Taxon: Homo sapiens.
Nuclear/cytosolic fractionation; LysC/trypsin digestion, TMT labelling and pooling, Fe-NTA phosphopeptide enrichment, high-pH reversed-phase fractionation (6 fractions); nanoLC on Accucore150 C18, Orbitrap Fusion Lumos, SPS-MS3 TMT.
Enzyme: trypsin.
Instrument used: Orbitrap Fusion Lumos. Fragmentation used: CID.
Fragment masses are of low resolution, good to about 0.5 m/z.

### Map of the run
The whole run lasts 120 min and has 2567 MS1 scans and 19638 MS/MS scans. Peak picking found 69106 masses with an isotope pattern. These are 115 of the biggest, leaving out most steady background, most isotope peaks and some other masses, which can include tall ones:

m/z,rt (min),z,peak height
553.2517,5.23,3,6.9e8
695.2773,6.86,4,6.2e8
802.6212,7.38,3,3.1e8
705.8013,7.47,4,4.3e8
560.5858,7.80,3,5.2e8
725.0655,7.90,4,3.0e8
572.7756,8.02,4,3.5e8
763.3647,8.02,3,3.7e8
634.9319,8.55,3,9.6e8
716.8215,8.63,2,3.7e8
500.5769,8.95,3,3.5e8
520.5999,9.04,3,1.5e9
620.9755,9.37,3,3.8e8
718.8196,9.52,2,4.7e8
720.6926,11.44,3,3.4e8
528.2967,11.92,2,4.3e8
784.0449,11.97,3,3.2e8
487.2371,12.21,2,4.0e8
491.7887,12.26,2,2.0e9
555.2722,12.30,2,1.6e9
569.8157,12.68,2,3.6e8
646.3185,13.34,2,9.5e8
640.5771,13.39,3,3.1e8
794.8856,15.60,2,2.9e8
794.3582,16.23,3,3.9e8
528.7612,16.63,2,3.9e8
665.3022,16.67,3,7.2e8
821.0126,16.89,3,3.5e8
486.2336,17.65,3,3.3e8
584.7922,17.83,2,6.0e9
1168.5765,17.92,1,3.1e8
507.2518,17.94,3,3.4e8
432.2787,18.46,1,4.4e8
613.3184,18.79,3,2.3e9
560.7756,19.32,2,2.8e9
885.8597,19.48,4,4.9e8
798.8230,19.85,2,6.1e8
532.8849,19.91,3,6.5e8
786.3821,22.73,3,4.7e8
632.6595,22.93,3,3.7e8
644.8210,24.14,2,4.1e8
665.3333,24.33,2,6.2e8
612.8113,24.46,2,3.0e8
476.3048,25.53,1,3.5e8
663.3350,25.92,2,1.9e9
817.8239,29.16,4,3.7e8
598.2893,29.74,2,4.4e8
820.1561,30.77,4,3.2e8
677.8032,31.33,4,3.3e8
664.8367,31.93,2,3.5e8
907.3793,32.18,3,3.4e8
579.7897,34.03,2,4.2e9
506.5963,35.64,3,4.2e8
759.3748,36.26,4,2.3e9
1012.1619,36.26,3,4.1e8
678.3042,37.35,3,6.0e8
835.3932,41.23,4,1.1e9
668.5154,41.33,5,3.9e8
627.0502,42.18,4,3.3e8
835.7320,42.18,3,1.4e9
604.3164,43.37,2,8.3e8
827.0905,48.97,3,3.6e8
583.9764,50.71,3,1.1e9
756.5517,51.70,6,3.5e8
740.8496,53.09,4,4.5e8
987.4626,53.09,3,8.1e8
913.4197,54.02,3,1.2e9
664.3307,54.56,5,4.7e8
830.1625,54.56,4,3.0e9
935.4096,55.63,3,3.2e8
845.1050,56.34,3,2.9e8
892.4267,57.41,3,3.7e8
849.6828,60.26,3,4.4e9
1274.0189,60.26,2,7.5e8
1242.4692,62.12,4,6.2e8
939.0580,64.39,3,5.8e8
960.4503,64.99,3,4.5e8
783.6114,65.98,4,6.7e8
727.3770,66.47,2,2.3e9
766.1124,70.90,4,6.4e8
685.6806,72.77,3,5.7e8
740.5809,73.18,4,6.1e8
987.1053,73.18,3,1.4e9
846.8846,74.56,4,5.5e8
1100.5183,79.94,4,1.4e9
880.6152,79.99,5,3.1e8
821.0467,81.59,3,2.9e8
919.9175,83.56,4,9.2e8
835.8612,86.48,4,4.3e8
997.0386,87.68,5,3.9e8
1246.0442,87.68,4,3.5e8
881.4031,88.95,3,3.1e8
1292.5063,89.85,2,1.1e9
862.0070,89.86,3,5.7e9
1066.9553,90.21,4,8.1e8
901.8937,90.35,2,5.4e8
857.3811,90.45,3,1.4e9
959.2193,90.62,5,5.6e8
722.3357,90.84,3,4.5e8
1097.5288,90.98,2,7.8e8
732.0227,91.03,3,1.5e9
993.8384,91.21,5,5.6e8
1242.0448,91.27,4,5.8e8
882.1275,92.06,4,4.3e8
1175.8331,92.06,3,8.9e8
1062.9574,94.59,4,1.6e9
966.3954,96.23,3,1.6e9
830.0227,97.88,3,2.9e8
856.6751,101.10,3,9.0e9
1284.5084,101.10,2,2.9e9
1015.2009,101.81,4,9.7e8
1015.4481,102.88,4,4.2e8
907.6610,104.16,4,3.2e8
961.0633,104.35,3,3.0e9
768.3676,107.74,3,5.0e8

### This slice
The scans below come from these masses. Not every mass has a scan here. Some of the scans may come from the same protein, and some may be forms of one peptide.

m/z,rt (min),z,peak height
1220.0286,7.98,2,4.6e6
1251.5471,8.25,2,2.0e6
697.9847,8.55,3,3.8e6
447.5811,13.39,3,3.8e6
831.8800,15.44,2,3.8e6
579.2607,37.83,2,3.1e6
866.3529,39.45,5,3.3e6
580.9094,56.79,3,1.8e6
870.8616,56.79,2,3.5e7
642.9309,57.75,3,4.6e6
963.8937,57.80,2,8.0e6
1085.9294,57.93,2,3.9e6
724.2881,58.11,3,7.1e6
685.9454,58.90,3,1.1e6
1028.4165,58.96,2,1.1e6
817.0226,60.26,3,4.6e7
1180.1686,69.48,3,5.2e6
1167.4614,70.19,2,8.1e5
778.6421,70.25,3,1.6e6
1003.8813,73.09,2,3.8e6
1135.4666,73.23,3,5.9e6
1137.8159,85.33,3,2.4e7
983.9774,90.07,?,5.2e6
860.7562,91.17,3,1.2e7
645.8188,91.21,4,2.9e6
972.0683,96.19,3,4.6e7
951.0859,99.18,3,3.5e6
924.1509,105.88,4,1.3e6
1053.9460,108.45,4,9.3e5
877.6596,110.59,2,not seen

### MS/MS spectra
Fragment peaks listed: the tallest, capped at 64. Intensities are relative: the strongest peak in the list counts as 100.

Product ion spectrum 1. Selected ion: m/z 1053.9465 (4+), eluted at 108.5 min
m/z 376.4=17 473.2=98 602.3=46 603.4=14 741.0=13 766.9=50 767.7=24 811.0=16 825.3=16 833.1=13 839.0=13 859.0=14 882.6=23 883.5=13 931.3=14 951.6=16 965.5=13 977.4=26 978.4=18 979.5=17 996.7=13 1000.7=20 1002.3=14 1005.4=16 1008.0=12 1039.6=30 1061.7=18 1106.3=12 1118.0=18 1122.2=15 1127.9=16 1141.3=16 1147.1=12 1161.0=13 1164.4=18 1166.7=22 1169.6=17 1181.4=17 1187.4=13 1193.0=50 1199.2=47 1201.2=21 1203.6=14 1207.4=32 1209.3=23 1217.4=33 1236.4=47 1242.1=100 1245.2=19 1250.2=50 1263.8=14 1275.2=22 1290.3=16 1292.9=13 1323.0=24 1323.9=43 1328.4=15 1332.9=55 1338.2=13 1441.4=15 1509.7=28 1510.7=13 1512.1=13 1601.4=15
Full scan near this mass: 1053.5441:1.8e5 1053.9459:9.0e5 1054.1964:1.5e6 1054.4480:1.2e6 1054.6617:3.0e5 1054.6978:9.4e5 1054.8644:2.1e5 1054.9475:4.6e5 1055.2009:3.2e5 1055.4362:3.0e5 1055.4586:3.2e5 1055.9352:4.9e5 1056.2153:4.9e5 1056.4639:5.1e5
Suggested sequence: not identified

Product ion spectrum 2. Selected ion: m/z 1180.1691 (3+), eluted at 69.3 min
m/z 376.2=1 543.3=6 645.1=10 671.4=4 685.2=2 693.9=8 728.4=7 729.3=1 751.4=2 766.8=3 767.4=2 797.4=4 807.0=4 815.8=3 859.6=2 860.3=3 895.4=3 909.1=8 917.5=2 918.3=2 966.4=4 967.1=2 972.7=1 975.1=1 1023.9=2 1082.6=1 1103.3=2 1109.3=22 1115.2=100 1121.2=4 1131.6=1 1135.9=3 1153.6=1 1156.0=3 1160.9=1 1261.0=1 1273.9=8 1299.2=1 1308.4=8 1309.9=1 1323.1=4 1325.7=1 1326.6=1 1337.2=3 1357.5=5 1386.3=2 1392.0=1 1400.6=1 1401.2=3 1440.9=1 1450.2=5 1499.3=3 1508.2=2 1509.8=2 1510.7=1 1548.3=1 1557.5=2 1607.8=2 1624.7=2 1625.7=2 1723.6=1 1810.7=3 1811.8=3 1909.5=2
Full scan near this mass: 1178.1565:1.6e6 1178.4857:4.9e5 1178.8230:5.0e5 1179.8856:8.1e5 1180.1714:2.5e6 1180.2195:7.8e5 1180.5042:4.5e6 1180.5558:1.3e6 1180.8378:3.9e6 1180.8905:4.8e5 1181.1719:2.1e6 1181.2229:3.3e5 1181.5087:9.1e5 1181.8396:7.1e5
Suggested sequence: (+229.16)-VVDYSQFQES(+79.97)DDADEDYGRDS(+79.97)GPPTK(+229.16)
Conf.: low
Runners-up: (+229.16)-VVDYS(+79.97)QFQESDDADEDYGRDS(+79.97)GPPTK(+229.16) - very low
From: Nuclear ubiquitous casein and cyclin-dependent kinase substrate 1 (NUCKS1, Q9H1E3)
Marked peaks (first sequence): {"y4": 671.4, "y5": 728.4, "y6": 895.4, "y10²⁺": 693.9, "y12²⁺": 815.8, "y14²⁺": 909.1, "y15²⁺": 966.4, "b3": 543.3, "y6-H3PO4": 797.4, "y12-H3PO4²⁺": 766.8, "y14-H3PO4²⁺": 860.3, "b9-NH3": 1308.4, "b12-H3PO4": 1624.7, "b14-H3PO4": 1810.7, "b17-H3PO4²⁺": 1109.3, "b20-H3PO4²⁺": 1273.9, "b21-H3PO4²⁺": 1357.5, "y10-H3PO4²⁺ or y15³⁺": 645.1, "y5+i": 729.3, "b12-H3PO4+i": 1625.7, "b14-H3PO4+i": 1811.8}

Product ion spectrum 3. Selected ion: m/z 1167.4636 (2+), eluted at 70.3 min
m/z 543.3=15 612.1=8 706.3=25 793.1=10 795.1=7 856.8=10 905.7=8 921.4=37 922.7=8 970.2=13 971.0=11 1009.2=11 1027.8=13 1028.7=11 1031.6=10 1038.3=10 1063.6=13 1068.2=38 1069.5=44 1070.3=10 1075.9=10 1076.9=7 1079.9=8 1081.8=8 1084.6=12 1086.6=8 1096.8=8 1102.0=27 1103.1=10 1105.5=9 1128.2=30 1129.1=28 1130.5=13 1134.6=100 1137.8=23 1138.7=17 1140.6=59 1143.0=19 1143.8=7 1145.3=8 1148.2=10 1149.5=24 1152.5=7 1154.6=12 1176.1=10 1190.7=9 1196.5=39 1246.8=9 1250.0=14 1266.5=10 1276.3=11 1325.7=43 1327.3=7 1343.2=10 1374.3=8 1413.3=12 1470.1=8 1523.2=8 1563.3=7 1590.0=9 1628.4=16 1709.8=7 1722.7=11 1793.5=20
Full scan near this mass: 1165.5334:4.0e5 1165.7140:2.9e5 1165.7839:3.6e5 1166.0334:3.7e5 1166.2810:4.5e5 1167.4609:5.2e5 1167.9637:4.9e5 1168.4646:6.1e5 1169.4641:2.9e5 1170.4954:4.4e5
Suggested sequence: (+229.16)-VVDYSQFQES(+79.97)DDADEDY
Conf.: very high
Runners-up: none close
From: Nuclear ubiquitous casein and cyclin-dependent kinase substrate 1 (NUCKS1, Q9H1E3)
Marked peaks: {"y5": 612.1, "y8": 1009.2, "y10": 1266.5, "y11": 1413.3, "y13": 1628.4, "b3": 543.3, "b4": 706.3, "b5": 793.1, "b6": 921.4, "b7": 1068.2, "b8": 1196.5, "b9": 1325.7, "b12": 1722.7, "b13": 1793.5}

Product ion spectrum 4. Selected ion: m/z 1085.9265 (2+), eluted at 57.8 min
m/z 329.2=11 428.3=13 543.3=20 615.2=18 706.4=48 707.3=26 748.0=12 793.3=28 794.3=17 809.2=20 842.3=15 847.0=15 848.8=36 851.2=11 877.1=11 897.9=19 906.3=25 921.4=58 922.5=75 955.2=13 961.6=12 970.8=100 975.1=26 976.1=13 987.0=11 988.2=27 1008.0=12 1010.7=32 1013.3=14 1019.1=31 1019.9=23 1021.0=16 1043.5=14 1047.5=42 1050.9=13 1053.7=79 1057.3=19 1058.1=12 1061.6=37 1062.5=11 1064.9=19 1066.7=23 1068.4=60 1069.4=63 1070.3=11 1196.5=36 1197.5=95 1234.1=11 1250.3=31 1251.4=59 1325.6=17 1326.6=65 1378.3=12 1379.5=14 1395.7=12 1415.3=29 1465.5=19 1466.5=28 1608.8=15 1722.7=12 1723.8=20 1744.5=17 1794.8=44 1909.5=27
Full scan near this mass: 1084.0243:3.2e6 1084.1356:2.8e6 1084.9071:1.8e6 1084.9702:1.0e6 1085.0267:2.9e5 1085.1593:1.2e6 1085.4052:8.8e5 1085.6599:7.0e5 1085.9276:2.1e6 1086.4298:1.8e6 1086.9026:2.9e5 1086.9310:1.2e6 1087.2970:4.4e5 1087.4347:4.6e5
Relative to scan 3, this peptide measures about 163.07 Da lighter. The peaks in common include scan 3's b3, b4, b5, b6, b7, b8, b9 and b12. Shifted by that mass: that scan's y11 to 1250.3 (y10 here), y13 to 1465.5 (y12 here).
Suggested sequence: (+229.16)-VVDYSQFQES(+79.97)DDADED
Conf.: very high
Runners-up: none close
From: Nuclear ubiquitous casein and cyclin-dependent kinase substrate 1 (NUCKS1, Q9H1E3)
Marked peaks: {"y8": 975.1, "y10": 1250.3, "y11": 1378.3, "y12": 1465.5, "b1": 329.2, "b2": 428.3, "b3": 543.3, "b4": 706.4, "b5": 793.3, "b6": 921.4, "b7": 1068.4, "b8": 1196.5, "b9": 1325.6, "b12": 1722.7, "y7-H3PO4": 748.0, "y8-H3PO4": 877.1, "y15-H3PO4": 1744.5, "b4+i": 707.3, "b5+i": 794.3, "y8+i": 976.1}

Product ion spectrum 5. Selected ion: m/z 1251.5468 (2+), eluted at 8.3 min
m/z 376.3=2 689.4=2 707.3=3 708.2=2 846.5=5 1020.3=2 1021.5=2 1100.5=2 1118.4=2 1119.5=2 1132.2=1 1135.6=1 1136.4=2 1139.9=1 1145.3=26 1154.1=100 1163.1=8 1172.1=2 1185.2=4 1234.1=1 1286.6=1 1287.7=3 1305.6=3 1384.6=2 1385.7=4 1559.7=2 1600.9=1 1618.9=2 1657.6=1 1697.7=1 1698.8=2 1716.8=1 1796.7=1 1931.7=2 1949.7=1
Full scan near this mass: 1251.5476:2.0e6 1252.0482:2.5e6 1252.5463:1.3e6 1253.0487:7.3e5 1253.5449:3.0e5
Suggested sequence: (+229.16)-SGK(+229.16)NS(+79.97)QEDS(+79.97)EDSEDK(+229.16)
Conf.: moderate
Runners-up: (+229.16)-SGK(+229.16)NS(+79.97)QEDSEDS(+79.97)EDK(+229.16) - very low
From: Nuclear ubiquitous casein and cyclin-dependent kinase substrate 1 (NUCKS1, Q9H1E3)
Marked peaks (first sequence): {"y1": 376.3, "y4": 707.3, "y7": 1118.4, "b8": 1384.6, "y7-H3PO4": 1020.3, "y7-H2O": 1100.5, "y11-H3PO4": 1559.7, "b8-H3PO4": 1286.6, "b11-H3PO4": 1697.7, "y4+i": 708.2, "y7-H3PO4+i": 1021.5, "y7+i": 1119.5}

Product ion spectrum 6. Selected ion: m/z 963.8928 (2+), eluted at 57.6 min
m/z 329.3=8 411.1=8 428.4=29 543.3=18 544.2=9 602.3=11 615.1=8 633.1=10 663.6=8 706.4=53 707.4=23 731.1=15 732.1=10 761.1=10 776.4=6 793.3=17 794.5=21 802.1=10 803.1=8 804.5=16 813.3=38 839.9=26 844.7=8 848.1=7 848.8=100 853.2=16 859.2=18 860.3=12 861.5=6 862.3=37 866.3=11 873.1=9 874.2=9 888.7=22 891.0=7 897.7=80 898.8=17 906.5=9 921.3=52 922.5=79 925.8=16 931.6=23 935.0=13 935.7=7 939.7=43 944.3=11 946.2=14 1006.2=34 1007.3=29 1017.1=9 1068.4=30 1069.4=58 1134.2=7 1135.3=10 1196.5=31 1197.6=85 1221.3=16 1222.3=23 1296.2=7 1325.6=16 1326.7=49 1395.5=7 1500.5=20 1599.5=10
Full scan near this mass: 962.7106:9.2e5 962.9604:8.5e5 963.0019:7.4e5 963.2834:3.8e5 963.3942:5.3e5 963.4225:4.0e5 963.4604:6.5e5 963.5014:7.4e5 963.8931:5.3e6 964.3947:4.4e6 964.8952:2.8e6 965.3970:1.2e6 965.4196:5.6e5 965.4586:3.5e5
Against scan 4, the neutral mass is about 244.07 Da lighter. Recurring here: that scan's b2, b3, b4, b5, b6, b7, b8 and b9. Shifted by that mass: that scan's y8 to 731.1 (y6 here), y10 to 1006.2 (y8 here), y11 to 1134.2 (y9 here), y12 to 1221.3 (y10 here).
Suggested sequence: (+229.16)-VVDYSQFQES(+79.97)DDAD
Conf.: very high
Runners-up: none close
From: Nuclear ubiquitous casein and cyclin-dependent kinase substrate 1 (NUCKS1, Q9H1E3)
Marked peaks: {"y6": 731.1, "y7": 859.2, "y8": 1006.2, "y9": 1134.2, "y10": 1221.3, "b1": 329.3, "b2": 428.4, "b3": 543.3, "b4": 706.4, "b5": 793.3, "b6": 921.3, "b7": 1068.4, "b8": 1196.5, "b9": 1325.6, "y6-H3PO4": 633.1, "y7-H3PO4": 761.1, "y13-H3PO4": 1500.5, "b5-NH3": 776.4, "b3+i": 544.2, "b4+i": 707.4, "y7+i": 860.3}

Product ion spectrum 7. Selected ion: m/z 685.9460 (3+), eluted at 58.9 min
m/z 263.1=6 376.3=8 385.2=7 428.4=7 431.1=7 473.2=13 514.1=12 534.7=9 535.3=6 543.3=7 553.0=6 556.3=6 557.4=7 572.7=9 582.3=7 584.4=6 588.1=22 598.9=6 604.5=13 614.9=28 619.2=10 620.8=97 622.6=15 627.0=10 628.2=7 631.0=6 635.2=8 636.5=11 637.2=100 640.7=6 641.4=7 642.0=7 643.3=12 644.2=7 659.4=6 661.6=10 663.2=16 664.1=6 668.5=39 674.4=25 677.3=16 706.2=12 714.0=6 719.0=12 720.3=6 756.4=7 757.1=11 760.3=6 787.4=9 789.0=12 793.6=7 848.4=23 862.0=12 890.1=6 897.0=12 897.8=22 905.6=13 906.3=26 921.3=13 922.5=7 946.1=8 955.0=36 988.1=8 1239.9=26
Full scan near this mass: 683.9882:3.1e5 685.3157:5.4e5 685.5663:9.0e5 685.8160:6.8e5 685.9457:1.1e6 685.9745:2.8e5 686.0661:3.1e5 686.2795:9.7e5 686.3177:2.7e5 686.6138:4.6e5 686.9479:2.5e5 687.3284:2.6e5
Against scan 4, the neutral mass is about 115.02 Da lighter. Shared peaks include scan 4's b2, b3, b4, b5 and b6.
Suggested sequence: (+229.16)-VVDYSQFQES(+79.97)DDADE
Conf.: high
Runners-up: none close
From: Nuclear ubiquitous casein and cyclin-dependent kinase substrate 1 (NUCKS1, Q9H1E3)
Marked peaks: {"y2": 263.1, "y8": 988.1, "b2": 428.4, "b3": 543.3, "b4": 706.2, "b5": 793.6, "b6": 921.3, "b7²⁺": 534.7, "b8²⁺": 598.9, "b9²⁺": 663.2, "b12²⁺": 862.0, "b13²⁺": 897.8, "b14²⁺": 955.0, "y4-H2O": 431.1, "b13-H3PO4²⁺": 848.4, "b14-H3PO4²⁺": 906.3, "b14-H2O²⁺": 946.1, "b6+i": 922.5}

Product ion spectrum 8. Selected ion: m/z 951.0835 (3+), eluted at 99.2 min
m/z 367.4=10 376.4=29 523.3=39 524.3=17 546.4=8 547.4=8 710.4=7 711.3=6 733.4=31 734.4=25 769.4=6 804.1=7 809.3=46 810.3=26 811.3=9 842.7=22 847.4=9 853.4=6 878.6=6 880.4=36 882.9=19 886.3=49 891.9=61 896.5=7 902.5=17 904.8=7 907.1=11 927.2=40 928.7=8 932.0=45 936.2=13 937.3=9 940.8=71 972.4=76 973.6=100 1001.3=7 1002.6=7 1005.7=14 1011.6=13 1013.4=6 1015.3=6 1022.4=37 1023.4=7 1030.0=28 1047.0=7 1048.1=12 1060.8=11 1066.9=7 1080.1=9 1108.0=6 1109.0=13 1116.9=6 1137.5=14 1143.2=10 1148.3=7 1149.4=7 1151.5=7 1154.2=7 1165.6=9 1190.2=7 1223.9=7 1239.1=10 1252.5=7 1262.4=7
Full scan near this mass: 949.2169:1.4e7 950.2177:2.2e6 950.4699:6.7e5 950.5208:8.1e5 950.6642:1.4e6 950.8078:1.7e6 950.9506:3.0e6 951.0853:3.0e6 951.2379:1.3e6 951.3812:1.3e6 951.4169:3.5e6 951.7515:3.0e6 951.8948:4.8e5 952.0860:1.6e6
Suggested sequence: (+229.16)-DSDYVYPS(+79.97)LES(+79.97)DEDNPIFK(+229.16)
Conf.: very high
Runners-up: none close
From: Lysine-specific demethylase PHF2 (PHF2, O75151)
Marked peaks: {"y2": 523.3, "y4": 733.4, "y4²⁺": 367.4, "y5": 847.4, "y7²⁺": 546.4, "y12²⁺": 891.9, "y13²⁺": 940.8, "y14²⁺": 1022.4, "b4": 710.4, "b5": 809.3, "b6": 972.4, "y12-H2O²⁺": 882.9, "b13-H3PO4²⁺": 896.5, "b13-H2O²⁺": 936.2, "y2+i": 524.3, "b5+i": 810.3}

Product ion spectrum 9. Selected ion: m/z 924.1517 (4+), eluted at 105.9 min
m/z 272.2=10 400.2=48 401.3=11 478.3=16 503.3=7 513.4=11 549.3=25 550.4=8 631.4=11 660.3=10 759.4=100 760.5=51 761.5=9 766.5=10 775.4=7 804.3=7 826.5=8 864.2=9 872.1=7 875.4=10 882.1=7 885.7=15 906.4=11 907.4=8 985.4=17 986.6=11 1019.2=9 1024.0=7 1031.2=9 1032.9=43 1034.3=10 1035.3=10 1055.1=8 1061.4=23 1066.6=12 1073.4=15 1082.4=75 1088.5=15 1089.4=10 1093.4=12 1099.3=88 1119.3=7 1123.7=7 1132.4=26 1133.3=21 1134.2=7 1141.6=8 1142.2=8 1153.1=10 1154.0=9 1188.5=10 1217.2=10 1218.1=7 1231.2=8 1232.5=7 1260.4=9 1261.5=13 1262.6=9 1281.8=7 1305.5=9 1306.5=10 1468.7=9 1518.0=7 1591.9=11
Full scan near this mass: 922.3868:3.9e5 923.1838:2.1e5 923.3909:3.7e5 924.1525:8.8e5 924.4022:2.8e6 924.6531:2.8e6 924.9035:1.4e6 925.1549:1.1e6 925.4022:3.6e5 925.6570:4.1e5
Suggested sequence: (+229.16)-TFAPLPEFEQEEDDGEVT(+79.97)EDSDEDFIQPR
Conf.: low
Runners-up: (+229.16)-TFAPLPEFEQEEDDGEVTEDS(+79.97)DEDFIQPR - low
From: E3 ubiquitin-protein ligase TRIM33 (TRIM33, Q9UPN9)
Marked peaks (first sequence): {"y2": 272.2, "y3": 400.2, "y4": 513.4, "y5": 660.3, "y6": 775.4, "y12²⁺": 766.5, "y19²⁺": 1153.1, "y20²⁺": 1217.2, "y21²⁺": 1281.8, "b2": 478.3, "b3": 549.3, "b5": 759.4, "b7": 985.4, "b9": 1261.5, "b9²⁺": 631.4, "b13²⁺": 882.1, "b16²⁺": 1032.9, "b17²⁺": 1082.4, "y21-H3PO4²⁺": 1232.5, "b18-H3PO4²⁺": 1123.7, "y18²⁺ or y9-H2O": 1088.5, "y3+i": 401.3, "b3+i": 550.4, "b5+i": 760.5, "b7+i": 986.6, "b9+i": 1262.6}

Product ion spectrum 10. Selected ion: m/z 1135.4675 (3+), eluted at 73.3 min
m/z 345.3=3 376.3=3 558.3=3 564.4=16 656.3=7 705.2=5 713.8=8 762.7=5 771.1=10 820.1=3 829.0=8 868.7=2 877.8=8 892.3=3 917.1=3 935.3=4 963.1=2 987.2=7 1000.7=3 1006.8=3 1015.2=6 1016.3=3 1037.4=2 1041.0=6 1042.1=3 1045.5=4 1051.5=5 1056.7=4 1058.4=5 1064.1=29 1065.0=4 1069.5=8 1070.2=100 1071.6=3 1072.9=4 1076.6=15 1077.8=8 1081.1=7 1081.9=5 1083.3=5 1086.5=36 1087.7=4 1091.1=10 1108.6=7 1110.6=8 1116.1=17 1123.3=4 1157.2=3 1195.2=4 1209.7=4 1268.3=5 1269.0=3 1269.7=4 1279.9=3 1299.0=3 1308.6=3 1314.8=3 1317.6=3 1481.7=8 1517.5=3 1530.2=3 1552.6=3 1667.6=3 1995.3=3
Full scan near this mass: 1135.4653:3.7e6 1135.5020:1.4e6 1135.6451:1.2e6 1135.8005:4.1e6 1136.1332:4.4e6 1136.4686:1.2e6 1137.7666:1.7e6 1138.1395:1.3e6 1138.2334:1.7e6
Suggested sequence: (+229.16)-DS(+79.97)GSDEDFLMEDDDDS(+79.97)DYGSSK(+229.16)K(+229.16)
Conf.: low
Runners-up: (+229.16)-DSGS(+79.97)DEDFLMEDDDDS(+79.97)DYGSSK(+229.16)K(+229.16) - very low; (+229.16)-DS(+79.97)GSDEDFLMEDDDDSDYGSS(+79.97)K(+229.16)K(+229.16) - very low
From: Nuclear ubiquitous casein and cyclin-dependent kinase substrate 1 (NUCKS1, Q9H1E3)
Marked peaks (first sequence): {"y1": 376.3, "y6²⁺": 564.4, "y11²⁺": 877.8, "y12²⁺": 935.3, "y18²⁺": 1317.6, "b1": 345.3, "b5": 771.1, "b7": 1015.2, "y6-NH3": 1110.6, "y9-H3PO4²⁺": 713.8, "y11-H3PO4²⁺": 829.0, "y22-H3PO4²⁺": 1481.7, "b4-H3PO4": 558.3, "b8-H3PO4": 1064.1, "b11-H2O": 1517.5, "b12-H3PO4": 1552.6, "b13-H3PO4": 1667.6, "b8-H3PO4+i": 1065.0}

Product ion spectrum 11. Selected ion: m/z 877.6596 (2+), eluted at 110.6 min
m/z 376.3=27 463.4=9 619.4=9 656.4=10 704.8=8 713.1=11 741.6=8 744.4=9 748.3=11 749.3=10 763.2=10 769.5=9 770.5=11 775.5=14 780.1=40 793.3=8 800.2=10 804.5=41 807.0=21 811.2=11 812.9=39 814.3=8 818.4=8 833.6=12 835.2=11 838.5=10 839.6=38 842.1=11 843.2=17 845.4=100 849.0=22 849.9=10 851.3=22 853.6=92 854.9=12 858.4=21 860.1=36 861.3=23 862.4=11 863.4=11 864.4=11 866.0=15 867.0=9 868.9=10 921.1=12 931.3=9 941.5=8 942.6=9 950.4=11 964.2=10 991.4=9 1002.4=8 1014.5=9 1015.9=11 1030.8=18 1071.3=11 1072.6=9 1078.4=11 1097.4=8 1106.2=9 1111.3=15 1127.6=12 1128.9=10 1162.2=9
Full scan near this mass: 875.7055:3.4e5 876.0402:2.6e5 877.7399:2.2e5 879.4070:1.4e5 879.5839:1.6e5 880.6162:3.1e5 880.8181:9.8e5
Suggested sequence: not identified

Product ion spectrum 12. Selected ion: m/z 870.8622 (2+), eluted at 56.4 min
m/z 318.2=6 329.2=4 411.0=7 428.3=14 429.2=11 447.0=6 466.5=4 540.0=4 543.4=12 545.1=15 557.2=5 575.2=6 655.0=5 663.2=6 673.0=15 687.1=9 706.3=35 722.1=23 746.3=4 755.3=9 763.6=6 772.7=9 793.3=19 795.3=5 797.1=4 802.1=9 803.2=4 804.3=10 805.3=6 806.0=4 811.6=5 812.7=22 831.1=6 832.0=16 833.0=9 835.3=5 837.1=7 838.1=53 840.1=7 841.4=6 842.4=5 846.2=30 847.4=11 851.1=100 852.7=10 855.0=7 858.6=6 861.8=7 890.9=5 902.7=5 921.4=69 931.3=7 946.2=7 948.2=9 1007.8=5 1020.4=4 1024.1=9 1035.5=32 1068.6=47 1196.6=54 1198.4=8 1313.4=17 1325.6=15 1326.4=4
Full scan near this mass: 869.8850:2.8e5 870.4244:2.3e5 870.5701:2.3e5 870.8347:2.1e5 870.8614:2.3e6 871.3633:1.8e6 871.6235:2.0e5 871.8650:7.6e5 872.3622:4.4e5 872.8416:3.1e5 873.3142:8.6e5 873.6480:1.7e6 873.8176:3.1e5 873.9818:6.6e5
Compared with scan 6, this peptide measures about 186.06 Da lighter. Shared peaks include that scan's b2, b3, b4, b5, b6, b7, b8 and b9. Moved by the same mass: scan 6's y6 to 545.1 (y4 here), y7 to 673.0 (y5 here), y9 to 948.2 (y7 here), y10 to 1035.5 (y8 here).
Suggested sequence: (+229.16)-VVDYSQFQES(+79.97)DD
Conf.: very high
Runners-up: none close
From: Nuclear ubiquitous casein and cyclin-dependent kinase substrate 1 (NUCKS1, Q9H1E3)
Marked peaks: {"y4": 545.1, "y5": 673.0, "y7": 948.2, "y8": 1035.5, "y9": 1198.4, "y10": 1313.4, "b1": 329.2, "b2": 428.3, "b3": 543.4, "b4": 706.3, "b5": 793.3, "b6": 921.4, "b7": 1068.6, "b8": 1196.6, "b9": 1325.6, "y3-H3PO4": 318.2, "y4-H3PO4": 447.0, "y5-H3PO4": 575.2, "y6-H3PO4": 722.1, "y6-H2O": 802.1, "y7-NH3": 931.3, "prec-H2O²⁺": 861.8}

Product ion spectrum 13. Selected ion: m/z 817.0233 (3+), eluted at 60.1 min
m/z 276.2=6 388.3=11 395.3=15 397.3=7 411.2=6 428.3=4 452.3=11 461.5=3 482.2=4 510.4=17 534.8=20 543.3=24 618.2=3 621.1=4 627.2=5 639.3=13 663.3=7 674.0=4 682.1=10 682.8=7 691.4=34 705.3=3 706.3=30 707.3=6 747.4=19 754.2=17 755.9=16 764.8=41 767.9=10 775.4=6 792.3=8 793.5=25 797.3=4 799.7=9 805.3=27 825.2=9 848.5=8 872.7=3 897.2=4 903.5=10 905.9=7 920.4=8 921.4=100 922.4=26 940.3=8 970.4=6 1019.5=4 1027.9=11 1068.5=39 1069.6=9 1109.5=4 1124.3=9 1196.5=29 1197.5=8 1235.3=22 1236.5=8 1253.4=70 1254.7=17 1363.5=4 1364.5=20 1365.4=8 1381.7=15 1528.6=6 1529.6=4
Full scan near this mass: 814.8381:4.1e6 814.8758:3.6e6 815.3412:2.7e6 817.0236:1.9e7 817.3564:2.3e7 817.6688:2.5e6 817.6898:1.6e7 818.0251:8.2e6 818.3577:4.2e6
Against scan 3, this peptide measures about 115.14 Da heavier. Shared peaks include that scan's b3, b4, b5, b6, b7 and b8. Moved by the same mass: that scan's y8 to 1124.3 (y10 here), y10 to 1381.7 (y12 here), y11 to 1528.6 (y13 here).
Suggested sequence: (+229.16)-VVDYSQFQES(-18.01)DDADEDYGR
Conf.: low
Runners-up: (+229.16)-VVDYSQFQESD(-18.01)DADEDYGR - very low; (+229.16)-VVDYSQFQESDD(-18.01)ADEDYGR - very low
From: Nuclear ubiquitous casein and cyclin-dependent kinase substrate 1 (NUCKS1, Q9H1E3)
Marked peaks (first sequence): {"y3": 395.3, "y4": 510.4, "y5": 639.3, "y6": 754.2, "y7": 825.2, "y8": 940.3, "y10": 1124.3, "y11": 1253.4, "y11²⁺": 627.2, "y12": 1381.7, "y12²⁺": 691.4, "y13": 1528.6, "y13²⁺": 764.8, "y15²⁺": 872.7, "b2": 428.3, "b3": 543.3, "b4": 706.3, "b5": 793.5, "b6": 921.4, "b7": 1068.5, "b7²⁺": 534.8, "b8": 1196.5, "b9²⁺": 663.3, "b13²⁺": 848.5, "b14²⁺": 905.9, "b15²⁺": 970.4, "b16²⁺": 1027.9, "b17²⁺": 1109.5, "y5-H2O": 621.1, "y11-H2O²⁺": 618.2, "y12-H2O": 1363.5, "y12-NH3": 1364.5, "b5-H2O": 775.4, "b6-H2O": 903.5, "b4+i": 707.3, "b6+i": 922.4, "b7+i": 1069.6, "b8+i": 1197.5, "y12-NH3+i": 1365.4, "y13+i": 1529.6}

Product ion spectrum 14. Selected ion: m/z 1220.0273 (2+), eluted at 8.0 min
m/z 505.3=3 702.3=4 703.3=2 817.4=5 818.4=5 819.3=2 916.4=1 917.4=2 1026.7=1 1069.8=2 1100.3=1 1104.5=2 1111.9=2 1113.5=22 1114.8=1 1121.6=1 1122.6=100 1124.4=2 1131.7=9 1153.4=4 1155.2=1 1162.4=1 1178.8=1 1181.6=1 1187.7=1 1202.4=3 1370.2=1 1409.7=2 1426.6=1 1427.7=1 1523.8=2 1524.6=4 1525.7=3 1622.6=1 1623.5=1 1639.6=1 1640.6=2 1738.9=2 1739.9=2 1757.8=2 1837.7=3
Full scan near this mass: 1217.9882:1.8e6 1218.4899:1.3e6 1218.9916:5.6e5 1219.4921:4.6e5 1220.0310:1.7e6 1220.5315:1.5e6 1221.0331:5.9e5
Suggested sequence: (+229.16)-K(+229.16)DDS(+79.97)HSAEDS(+79.97)EDEK(+229.16)
Conf.: moderate
Runners-up: (+229.16)-K(+229.16)DDSHS(+79.97)AEDS(+79.97)EDEK(+229.16) - very low
From: Nuclear ubiquitous casein and cyclin-dependent kinase substrate 1 (NUCKS1, Q9H1E3)
Marked peaks (first sequence): {"y2": 505.3, "b2": 702.3, "b3": 817.4, "y11-H3PO4": 1524.6, "y12-H3PO4": 1639.6, "b7-H3PO4": 1181.6, "b2+i": 703.3, "y11-H3PO4+i": 1525.7}

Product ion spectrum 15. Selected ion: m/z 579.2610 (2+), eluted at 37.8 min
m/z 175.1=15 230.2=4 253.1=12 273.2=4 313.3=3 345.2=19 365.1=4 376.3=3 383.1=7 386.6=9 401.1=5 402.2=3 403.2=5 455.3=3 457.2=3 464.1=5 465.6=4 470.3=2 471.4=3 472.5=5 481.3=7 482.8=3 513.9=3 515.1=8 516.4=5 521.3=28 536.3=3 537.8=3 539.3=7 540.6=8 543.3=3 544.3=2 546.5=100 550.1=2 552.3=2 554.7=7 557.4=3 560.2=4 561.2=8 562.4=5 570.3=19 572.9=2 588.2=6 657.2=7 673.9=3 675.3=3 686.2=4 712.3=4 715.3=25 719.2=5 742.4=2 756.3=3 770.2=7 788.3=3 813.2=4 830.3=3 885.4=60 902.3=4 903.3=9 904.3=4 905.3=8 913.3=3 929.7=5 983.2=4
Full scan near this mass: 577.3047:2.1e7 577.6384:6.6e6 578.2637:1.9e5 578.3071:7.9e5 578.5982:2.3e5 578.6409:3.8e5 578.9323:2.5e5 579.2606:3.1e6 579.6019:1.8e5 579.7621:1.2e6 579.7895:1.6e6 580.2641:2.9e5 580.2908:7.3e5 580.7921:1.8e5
Suggested sequence: (+229.16)-DGWS(+79.97)LDR
Conf.: very high
Runners-up: none close
From: RNA-binding protein 15 (RBM15, Q96T37)
Marked peaks: {"y1": 175.1, "y3": 403.2, "y5": 756.3, "b1": 345.2, "b3": 588.2, "y2-NH3": 273.2, "y4-H2O": 552.3, "y6-H3PO4": 715.3, "b4-H3PO4": 657.2, "b6-H3PO4": 885.4, "a3": 560.2}

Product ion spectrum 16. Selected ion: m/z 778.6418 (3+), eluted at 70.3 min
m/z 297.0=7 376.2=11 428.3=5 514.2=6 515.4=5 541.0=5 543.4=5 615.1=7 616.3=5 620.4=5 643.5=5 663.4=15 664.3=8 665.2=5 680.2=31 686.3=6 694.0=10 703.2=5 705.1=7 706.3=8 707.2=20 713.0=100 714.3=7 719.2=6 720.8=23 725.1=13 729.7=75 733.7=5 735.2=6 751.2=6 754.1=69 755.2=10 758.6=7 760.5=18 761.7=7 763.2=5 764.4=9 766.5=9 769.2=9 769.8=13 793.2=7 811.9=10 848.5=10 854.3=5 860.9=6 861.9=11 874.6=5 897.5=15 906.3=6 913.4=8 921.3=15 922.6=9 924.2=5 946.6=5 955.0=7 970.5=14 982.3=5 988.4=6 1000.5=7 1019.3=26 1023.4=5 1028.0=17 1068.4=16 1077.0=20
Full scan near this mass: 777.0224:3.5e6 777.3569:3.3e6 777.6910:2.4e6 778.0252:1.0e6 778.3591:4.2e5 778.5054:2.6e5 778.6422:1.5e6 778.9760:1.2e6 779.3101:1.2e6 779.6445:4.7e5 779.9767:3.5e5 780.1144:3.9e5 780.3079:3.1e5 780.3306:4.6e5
Same neutral mass as scan 3, at another charge and at about the same time. The peaks in common include scan 3's b3, b4 and b6.
Suggested sequence: (+229.16)-VVDYSQFQES(+79.97)DDADEDY
Conf.: high
Runners-up: none close
From: Nuclear ubiquitous casein and cyclin-dependent kinase substrate 1 (NUCKS1, Q9H1E3)
Marked peaks: {"y2": 297.0, "b2": 428.3, "b3": 543.4, "b4": 706.3, "b6": 921.3, "b9²⁺": 663.4, "b12²⁺": 861.9, "b13²⁺": 897.5, "b14²⁺": 955.0, "b15²⁺": 1019.3, "b16²⁺": 1077.0, "b13-H3PO4²⁺": 848.5, "b15-H3PO4²⁺": 970.5, "b16-H3PO4²⁺": 1028.0}

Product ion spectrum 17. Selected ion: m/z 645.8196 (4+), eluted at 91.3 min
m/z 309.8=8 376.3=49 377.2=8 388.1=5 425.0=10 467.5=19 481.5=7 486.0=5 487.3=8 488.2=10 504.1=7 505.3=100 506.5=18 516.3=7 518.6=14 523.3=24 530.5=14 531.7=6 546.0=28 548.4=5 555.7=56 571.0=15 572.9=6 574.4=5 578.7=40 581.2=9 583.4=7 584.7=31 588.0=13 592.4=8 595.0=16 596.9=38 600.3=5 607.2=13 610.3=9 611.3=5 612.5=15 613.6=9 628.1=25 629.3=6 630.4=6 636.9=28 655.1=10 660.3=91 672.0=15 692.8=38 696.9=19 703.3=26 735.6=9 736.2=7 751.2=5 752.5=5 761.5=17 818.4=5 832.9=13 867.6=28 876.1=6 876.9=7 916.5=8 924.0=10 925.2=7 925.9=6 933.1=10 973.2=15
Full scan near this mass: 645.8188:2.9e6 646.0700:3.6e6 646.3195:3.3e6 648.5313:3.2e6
Suggested sequence: (+229.16)-EEPPS(+79.97)PIEAT(+79.97)PPQSLLEK(+229.16)
Conf.: very high
Runners-up: none close
From: Lysine-specific demethylase PHF2 (PHF2, O75151)
Marked peaks: {"y1": 376.3, "y2": 505.3, "y3²⁺": 309.8, "y8²⁺": 571.0, "y10²⁺": 696.9, "y11²⁺": 761.5, "b2": 488.2, "y2-H2O": 487.3, "y3-H2O": 600.3, "y9-H3PO4²⁺": 612.5, "b9-H3PO4²⁺": 581.2, "b10-H3PO4²⁺": 672.0, "b13-H3PO4²⁺": 832.9, "b14-H2O²⁺": 916.5, "b15-H3PO4²⁺": 933.1, "y1+i": 377.2, "y2+i": 506.5}

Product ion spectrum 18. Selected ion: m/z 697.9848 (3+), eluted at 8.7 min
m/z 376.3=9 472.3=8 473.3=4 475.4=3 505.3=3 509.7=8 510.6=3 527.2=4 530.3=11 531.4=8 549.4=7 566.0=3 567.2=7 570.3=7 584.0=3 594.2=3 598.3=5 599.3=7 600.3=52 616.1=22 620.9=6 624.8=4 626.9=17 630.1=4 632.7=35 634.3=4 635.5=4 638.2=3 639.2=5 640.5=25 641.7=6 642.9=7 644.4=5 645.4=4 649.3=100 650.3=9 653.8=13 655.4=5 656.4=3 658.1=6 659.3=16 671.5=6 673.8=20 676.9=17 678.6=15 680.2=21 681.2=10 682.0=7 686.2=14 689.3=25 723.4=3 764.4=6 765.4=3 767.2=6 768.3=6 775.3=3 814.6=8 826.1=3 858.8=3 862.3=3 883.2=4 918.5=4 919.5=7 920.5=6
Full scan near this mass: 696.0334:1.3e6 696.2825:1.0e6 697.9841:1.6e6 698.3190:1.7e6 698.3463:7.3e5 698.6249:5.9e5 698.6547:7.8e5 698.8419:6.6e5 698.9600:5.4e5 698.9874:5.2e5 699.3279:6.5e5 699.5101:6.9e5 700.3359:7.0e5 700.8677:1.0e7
Suggested sequence: (+229.16)-HC(+57.02)APS(+79.97)PDRSPELSSSR
Conf.: high
Runners-up: none close
From: RNA-binding protein 15 (RBM15, Q96T37)
Marked peaks: {"y6": 678.6, "y7": 775.3, "y9²⁺": 509.7, "b2": 527.2, "b3": 598.3, "b10³⁺": 472.3, "y15-H3PO4²⁺": 814.6, "b5-H3PO4": 764.4, "b11-H3PO4²⁺": 723.4, "y11²⁺ or b8²⁺": 616.1, "b5-H3PO4+i": 765.4}

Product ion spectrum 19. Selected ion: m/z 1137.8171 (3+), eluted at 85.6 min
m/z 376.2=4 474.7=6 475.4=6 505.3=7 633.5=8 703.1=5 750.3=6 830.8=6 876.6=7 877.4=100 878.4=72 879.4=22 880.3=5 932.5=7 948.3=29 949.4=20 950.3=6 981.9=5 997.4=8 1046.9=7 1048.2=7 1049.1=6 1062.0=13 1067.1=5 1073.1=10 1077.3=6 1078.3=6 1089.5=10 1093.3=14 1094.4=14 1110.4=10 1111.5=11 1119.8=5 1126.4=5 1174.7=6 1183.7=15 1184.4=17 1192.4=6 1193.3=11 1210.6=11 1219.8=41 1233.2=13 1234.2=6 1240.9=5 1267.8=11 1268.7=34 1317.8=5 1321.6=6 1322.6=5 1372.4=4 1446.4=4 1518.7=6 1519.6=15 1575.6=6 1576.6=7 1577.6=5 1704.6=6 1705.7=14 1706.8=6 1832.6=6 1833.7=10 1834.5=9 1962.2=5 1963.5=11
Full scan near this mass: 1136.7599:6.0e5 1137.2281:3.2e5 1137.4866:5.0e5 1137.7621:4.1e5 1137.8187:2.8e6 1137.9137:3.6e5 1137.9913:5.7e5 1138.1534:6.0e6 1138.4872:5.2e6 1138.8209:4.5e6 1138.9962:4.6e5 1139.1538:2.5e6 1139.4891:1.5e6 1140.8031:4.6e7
Suggested sequence: (+229.16)-EM(+15.99)LMEDVGS(+79.97)EEEQEEEDEAPFQEK(+229.16)
Conf.: moderate
Runners-up: (+229.16)-EMLM(+15.99)EDVGS(+79.97)EEEQEEEDEAPFQEK(+229.16) - very low
From: Nuclear ubiquitous casein and cyclin-dependent kinase substrate 1 (NUCKS1, Q9H1E3)
Marked peaks (first sequence): {"y1": 376.2, "y2": 505.3, "y3": 633.5, "y5": 877.4, "y6": 948.3, "y6²⁺": 474.7, "y7": 1077.3, "y8": 1192.4, "y9": 1321.6, "b4": 750.3, "b7": 1093.3, "b10": 1446.4, "b11": 1575.6, "b12": 1704.6, "b13": 1832.6, "b16²⁺": 1110.4, "b14-H3PO4²⁺": 932.5, "b18-H3PO4²⁺": 1183.7, "b19²⁺ or b20-H3PO4²⁺": 1267.8, "y5+i": 878.4, "y6+i": 949.4, "y9+i": 1322.6}

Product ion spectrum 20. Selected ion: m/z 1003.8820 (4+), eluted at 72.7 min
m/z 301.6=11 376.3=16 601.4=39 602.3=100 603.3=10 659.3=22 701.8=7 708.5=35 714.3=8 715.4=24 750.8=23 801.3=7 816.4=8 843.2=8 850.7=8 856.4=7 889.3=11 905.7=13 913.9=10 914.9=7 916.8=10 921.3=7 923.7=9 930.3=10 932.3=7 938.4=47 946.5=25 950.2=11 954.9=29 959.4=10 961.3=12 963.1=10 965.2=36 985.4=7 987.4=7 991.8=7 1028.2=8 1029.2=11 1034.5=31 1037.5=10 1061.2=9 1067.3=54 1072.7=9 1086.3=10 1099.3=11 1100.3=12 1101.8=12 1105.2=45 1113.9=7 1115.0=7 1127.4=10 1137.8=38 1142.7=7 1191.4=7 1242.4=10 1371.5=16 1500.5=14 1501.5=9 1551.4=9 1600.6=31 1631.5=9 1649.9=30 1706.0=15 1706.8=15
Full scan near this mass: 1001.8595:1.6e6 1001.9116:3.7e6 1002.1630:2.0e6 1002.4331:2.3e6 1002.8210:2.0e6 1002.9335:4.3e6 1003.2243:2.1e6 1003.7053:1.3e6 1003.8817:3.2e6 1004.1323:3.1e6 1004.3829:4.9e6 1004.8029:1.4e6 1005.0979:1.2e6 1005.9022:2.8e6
Suggested sequence: unassigned

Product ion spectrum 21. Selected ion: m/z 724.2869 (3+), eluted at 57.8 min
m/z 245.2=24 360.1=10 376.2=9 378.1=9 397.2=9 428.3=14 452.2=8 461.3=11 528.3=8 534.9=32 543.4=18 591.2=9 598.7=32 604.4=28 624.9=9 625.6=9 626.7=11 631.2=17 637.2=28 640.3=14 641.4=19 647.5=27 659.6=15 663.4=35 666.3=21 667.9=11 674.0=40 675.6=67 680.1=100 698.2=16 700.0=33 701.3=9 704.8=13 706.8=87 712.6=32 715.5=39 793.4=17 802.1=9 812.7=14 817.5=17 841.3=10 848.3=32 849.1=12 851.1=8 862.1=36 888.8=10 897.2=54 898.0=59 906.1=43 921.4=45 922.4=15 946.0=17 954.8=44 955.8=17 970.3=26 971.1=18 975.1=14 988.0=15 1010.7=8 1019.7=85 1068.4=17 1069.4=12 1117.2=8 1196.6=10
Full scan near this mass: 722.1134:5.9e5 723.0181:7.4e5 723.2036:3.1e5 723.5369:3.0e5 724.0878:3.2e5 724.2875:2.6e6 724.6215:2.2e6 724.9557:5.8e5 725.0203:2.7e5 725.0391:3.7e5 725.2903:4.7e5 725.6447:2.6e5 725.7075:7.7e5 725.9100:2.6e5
Same neutral mass as scan 4, at another charge and at about the same time. Shared peaks include that scan's b2, b3, b5, b6, b7, b8 and y8.
Suggested sequence: (+229.16)-VVDYSQFQES(+79.97)DDADED
Conf.: high
Runners-up: none close
From: Nuclear ubiquitous casein and cyclin-dependent kinase substrate 1 (NUCKS1, Q9H1E3)
Marked peaks: {"y3": 378.1, "y8": 975.1, "b2": 428.3, "b3": 543.4, "b5": 793.4, "b6": 921.4, "b7": 1068.4, "b8": 1196.6, "b8²⁺": 598.7, "b9²⁺": 663.4, "b12²⁺": 862.1, "b13²⁺": 897.2, "b14²⁺": 954.8, "b15²⁺": 1019.7, "y2-H2O": 245.2, "y3-H2O": 360.1, "b10-H3PO4²⁺": 698.2, "b13-H3PO4²⁺": 848.3, "b14-H3PO4²⁺": 906.1, "b14-H2O²⁺": 946.0, "b15-H3PO4²⁺": 970.3, "b15-H2O²⁺": 1010.7, "b6+i": 922.4, "b7+i": 1069.4}

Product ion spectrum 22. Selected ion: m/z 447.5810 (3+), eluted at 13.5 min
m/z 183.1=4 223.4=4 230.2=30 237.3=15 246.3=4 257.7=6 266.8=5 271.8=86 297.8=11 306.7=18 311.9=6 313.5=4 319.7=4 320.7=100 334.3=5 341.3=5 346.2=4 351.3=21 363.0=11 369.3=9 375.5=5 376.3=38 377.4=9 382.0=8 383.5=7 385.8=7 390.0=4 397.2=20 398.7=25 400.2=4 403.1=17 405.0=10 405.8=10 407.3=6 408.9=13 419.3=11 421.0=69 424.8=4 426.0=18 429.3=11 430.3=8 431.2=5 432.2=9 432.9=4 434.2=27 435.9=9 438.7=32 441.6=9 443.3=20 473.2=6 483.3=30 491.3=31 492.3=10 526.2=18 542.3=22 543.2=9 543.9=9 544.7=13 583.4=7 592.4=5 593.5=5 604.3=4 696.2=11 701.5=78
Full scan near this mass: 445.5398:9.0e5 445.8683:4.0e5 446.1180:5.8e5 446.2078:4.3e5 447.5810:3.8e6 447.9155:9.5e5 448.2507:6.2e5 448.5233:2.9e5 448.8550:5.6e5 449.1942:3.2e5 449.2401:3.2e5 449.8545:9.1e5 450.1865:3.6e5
Suggested sequence: (+229.16)-SRS(+79.97)PLDK(+229.16)
Conf.: high
Runners-up: none close
From: RNA-binding protein 15 (RBM15, Q96T37)
Marked peaks: {"y1": 376.3, "y2": 491.3, "y3": 604.3, "y4": 701.5, "y4²⁺": 351.3, "b4²⁺": 369.3, "b6²⁺": 483.3, "y5-H3PO4²⁺": 385.8, "b3-H3PO4": 542.3, "b3-H3PO4²⁺": 271.8, "b5²⁺ or y5-H2O²⁺": 426.0, "y1+i": 377.4, "y2+i": 492.3, "b3-H3PO4+i": 543.2}

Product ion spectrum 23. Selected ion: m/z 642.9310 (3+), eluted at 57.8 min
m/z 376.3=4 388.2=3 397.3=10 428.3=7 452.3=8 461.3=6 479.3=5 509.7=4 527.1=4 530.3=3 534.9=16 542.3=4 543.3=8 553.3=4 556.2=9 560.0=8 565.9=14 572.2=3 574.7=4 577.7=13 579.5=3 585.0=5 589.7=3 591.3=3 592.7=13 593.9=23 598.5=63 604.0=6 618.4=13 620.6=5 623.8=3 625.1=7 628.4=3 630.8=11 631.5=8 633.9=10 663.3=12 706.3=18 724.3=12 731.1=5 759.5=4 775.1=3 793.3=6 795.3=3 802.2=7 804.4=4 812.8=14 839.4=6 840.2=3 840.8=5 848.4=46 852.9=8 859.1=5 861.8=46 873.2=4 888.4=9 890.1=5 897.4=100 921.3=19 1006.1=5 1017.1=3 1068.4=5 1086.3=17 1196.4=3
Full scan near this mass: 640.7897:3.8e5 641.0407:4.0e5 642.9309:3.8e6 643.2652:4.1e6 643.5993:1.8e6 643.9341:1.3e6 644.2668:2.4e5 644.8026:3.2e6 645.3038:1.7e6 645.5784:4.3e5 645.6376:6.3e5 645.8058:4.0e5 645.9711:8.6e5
Same neutral mass as scan 6, in a different charge state and at about the same time. Recurring here: scan 6's b4, b5, b6, b7, b8, y6, y7 and y8.
Suggested sequence: (+229.16)-VVDYSQFQES(+79.97)DDAD
Conf.: high
Runners-up: none close
From: Nuclear ubiquitous casein and cyclin-dependent kinase substrate 1 (NUCKS1, Q9H1E3)
Marked peaks: {"y6": 731.1, "y7": 859.1, "y8": 1006.1, "b2": 428.3, "b3": 543.3, "b4": 706.3, "b5": 793.3, "b5²⁺": 397.3, "b6": 921.3, "b7": 1068.4, "b7²⁺": 534.9, "b8": 1196.4, "b8²⁺": 598.5, "b9²⁺": 663.3, "b11²⁺": 804.4, "b12²⁺": 861.8, "b13²⁺": 897.4, "b12-H3PO4²⁺": 812.8, "b12-H2O²⁺": 852.9, "b13-H3PO4²⁺": 848.4, "b13-H2O²⁺": 888.4}

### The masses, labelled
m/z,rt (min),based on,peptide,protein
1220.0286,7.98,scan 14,(+229.16)-K(+229.16)DDS(+79.97)HSAEDS(+79.97)EDEK(+229.16) (site uncertain),NUCKS1
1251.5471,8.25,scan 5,(+229.16)-SGK(+229.16)NS(+79.97)QEDS(+79.97)EDSEDK(+229.16) (site uncertain),NUCKS1
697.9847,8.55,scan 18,(+229.16)-HC(+57.02)APS(+79.97)PDRSPELSSSR,RBM15
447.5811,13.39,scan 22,(+229.16)-SRS(+79.97)PLDK(+229.16),RBM15
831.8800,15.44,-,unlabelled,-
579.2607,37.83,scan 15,(+229.16)-DGWS(+79.97)LDR,RBM15
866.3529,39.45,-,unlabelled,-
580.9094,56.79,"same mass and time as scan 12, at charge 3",(+229.16)-VVDYSQFQES(+79.97)DD,NUCKS1
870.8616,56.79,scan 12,(+229.16)-VVDYSQFQES(+79.97)DD,NUCKS1
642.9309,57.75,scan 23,(+229.16)-VVDYSQFQES(+79.97)DDAD,NUCKS1
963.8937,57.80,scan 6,(+229.16)-VVDYSQFQES(+79.97)DDAD,NUCKS1
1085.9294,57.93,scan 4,(+229.16)-VVDYSQFQES(+79.97)DDADED,NUCKS1
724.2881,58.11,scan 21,(+229.16)-VVDYSQFQES(+79.97)DDADED,NUCKS1
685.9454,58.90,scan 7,(+229.16)-VVDYSQFQES(+79.97)DDADE,NUCKS1
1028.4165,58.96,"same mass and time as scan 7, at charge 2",(+229.16)-VVDYSQFQES(+79.97)DDADE,NUCKS1
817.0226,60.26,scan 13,(+229.16)-VVDYSQFQES(-18.01)DDADEDYGR (site uncertain),NUCKS1
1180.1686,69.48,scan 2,(+229.16)-VVDYSQFQES(+79.97)DDADEDYGRDS(+79.97)GPPTK(+229.16) (site uncertain),NUCKS1
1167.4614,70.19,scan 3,(+229.16)-VVDYSQFQES(+79.97)DDADEDY,NUCKS1
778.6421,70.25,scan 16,(+229.16)-VVDYSQFQES(+79.97)DDADEDY,NUCKS1
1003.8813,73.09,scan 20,unlabelled,-
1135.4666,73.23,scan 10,(+229.16)-DS(+79.97)GSDEDFLMEDDDDS(+79.97)DYGSSK(+229.16)K(+229.16) (site uncertain),NUCKS1
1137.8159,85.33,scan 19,(+229.16)-EM(+15.99)LMEDVGS(+79.97)EEEQEEEDEAPFQEK(+229.16) (site uncertain),NUCKS1
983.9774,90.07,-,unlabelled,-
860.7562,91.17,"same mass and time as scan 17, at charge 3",(+229.16)-EEPPS(+79.97)PIEAT(+79.97)PPQSLLEK(+229.16),PHF2
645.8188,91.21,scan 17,(+229.16)-EEPPS(+79.97)PIEAT(+79.97)PPQSLLEK(+229.16),PHF2
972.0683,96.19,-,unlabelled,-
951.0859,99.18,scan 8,(+229.16)-DSDYVYPS(+79.97)LES(+79.97)DEDNPIFK(+229.16),PHF2
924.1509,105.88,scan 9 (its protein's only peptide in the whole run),(+229.16)-TFAPLPEFEQEEDDGEVT(+79.97)EDSDEDFIQPR (site uncertain),TRIM33 (rests on one peptide)
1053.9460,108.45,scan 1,unlabelled,-
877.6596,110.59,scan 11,unlabelled,-

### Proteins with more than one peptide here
- Scans 2, 3, 4, 5, 6, 7, 10, 12, 13, 14, 16, 19, 21 and 23: 11 peptides of Nuclear ubiquitous casein and cyclin-dependent kinase substrate 1 (NUCKS1, Q9H1E3). These scans cover residues 10-35, 50-64, 70-83 and 105-151 of its 243 residues.
- Scans 8 and 17: 2 peptides of Lysine-specific demethylase PHF2 (PHF2, O75151). These scans cover residues 470-487 and 872-890 of its 1096 residues.
- Scans 15, 18 and 22: 3 peptides of RNA-binding protein 15 (RBM15, Q96T37). These scans cover residues 257-263, 619-625 and 666-681 of its 977 residues.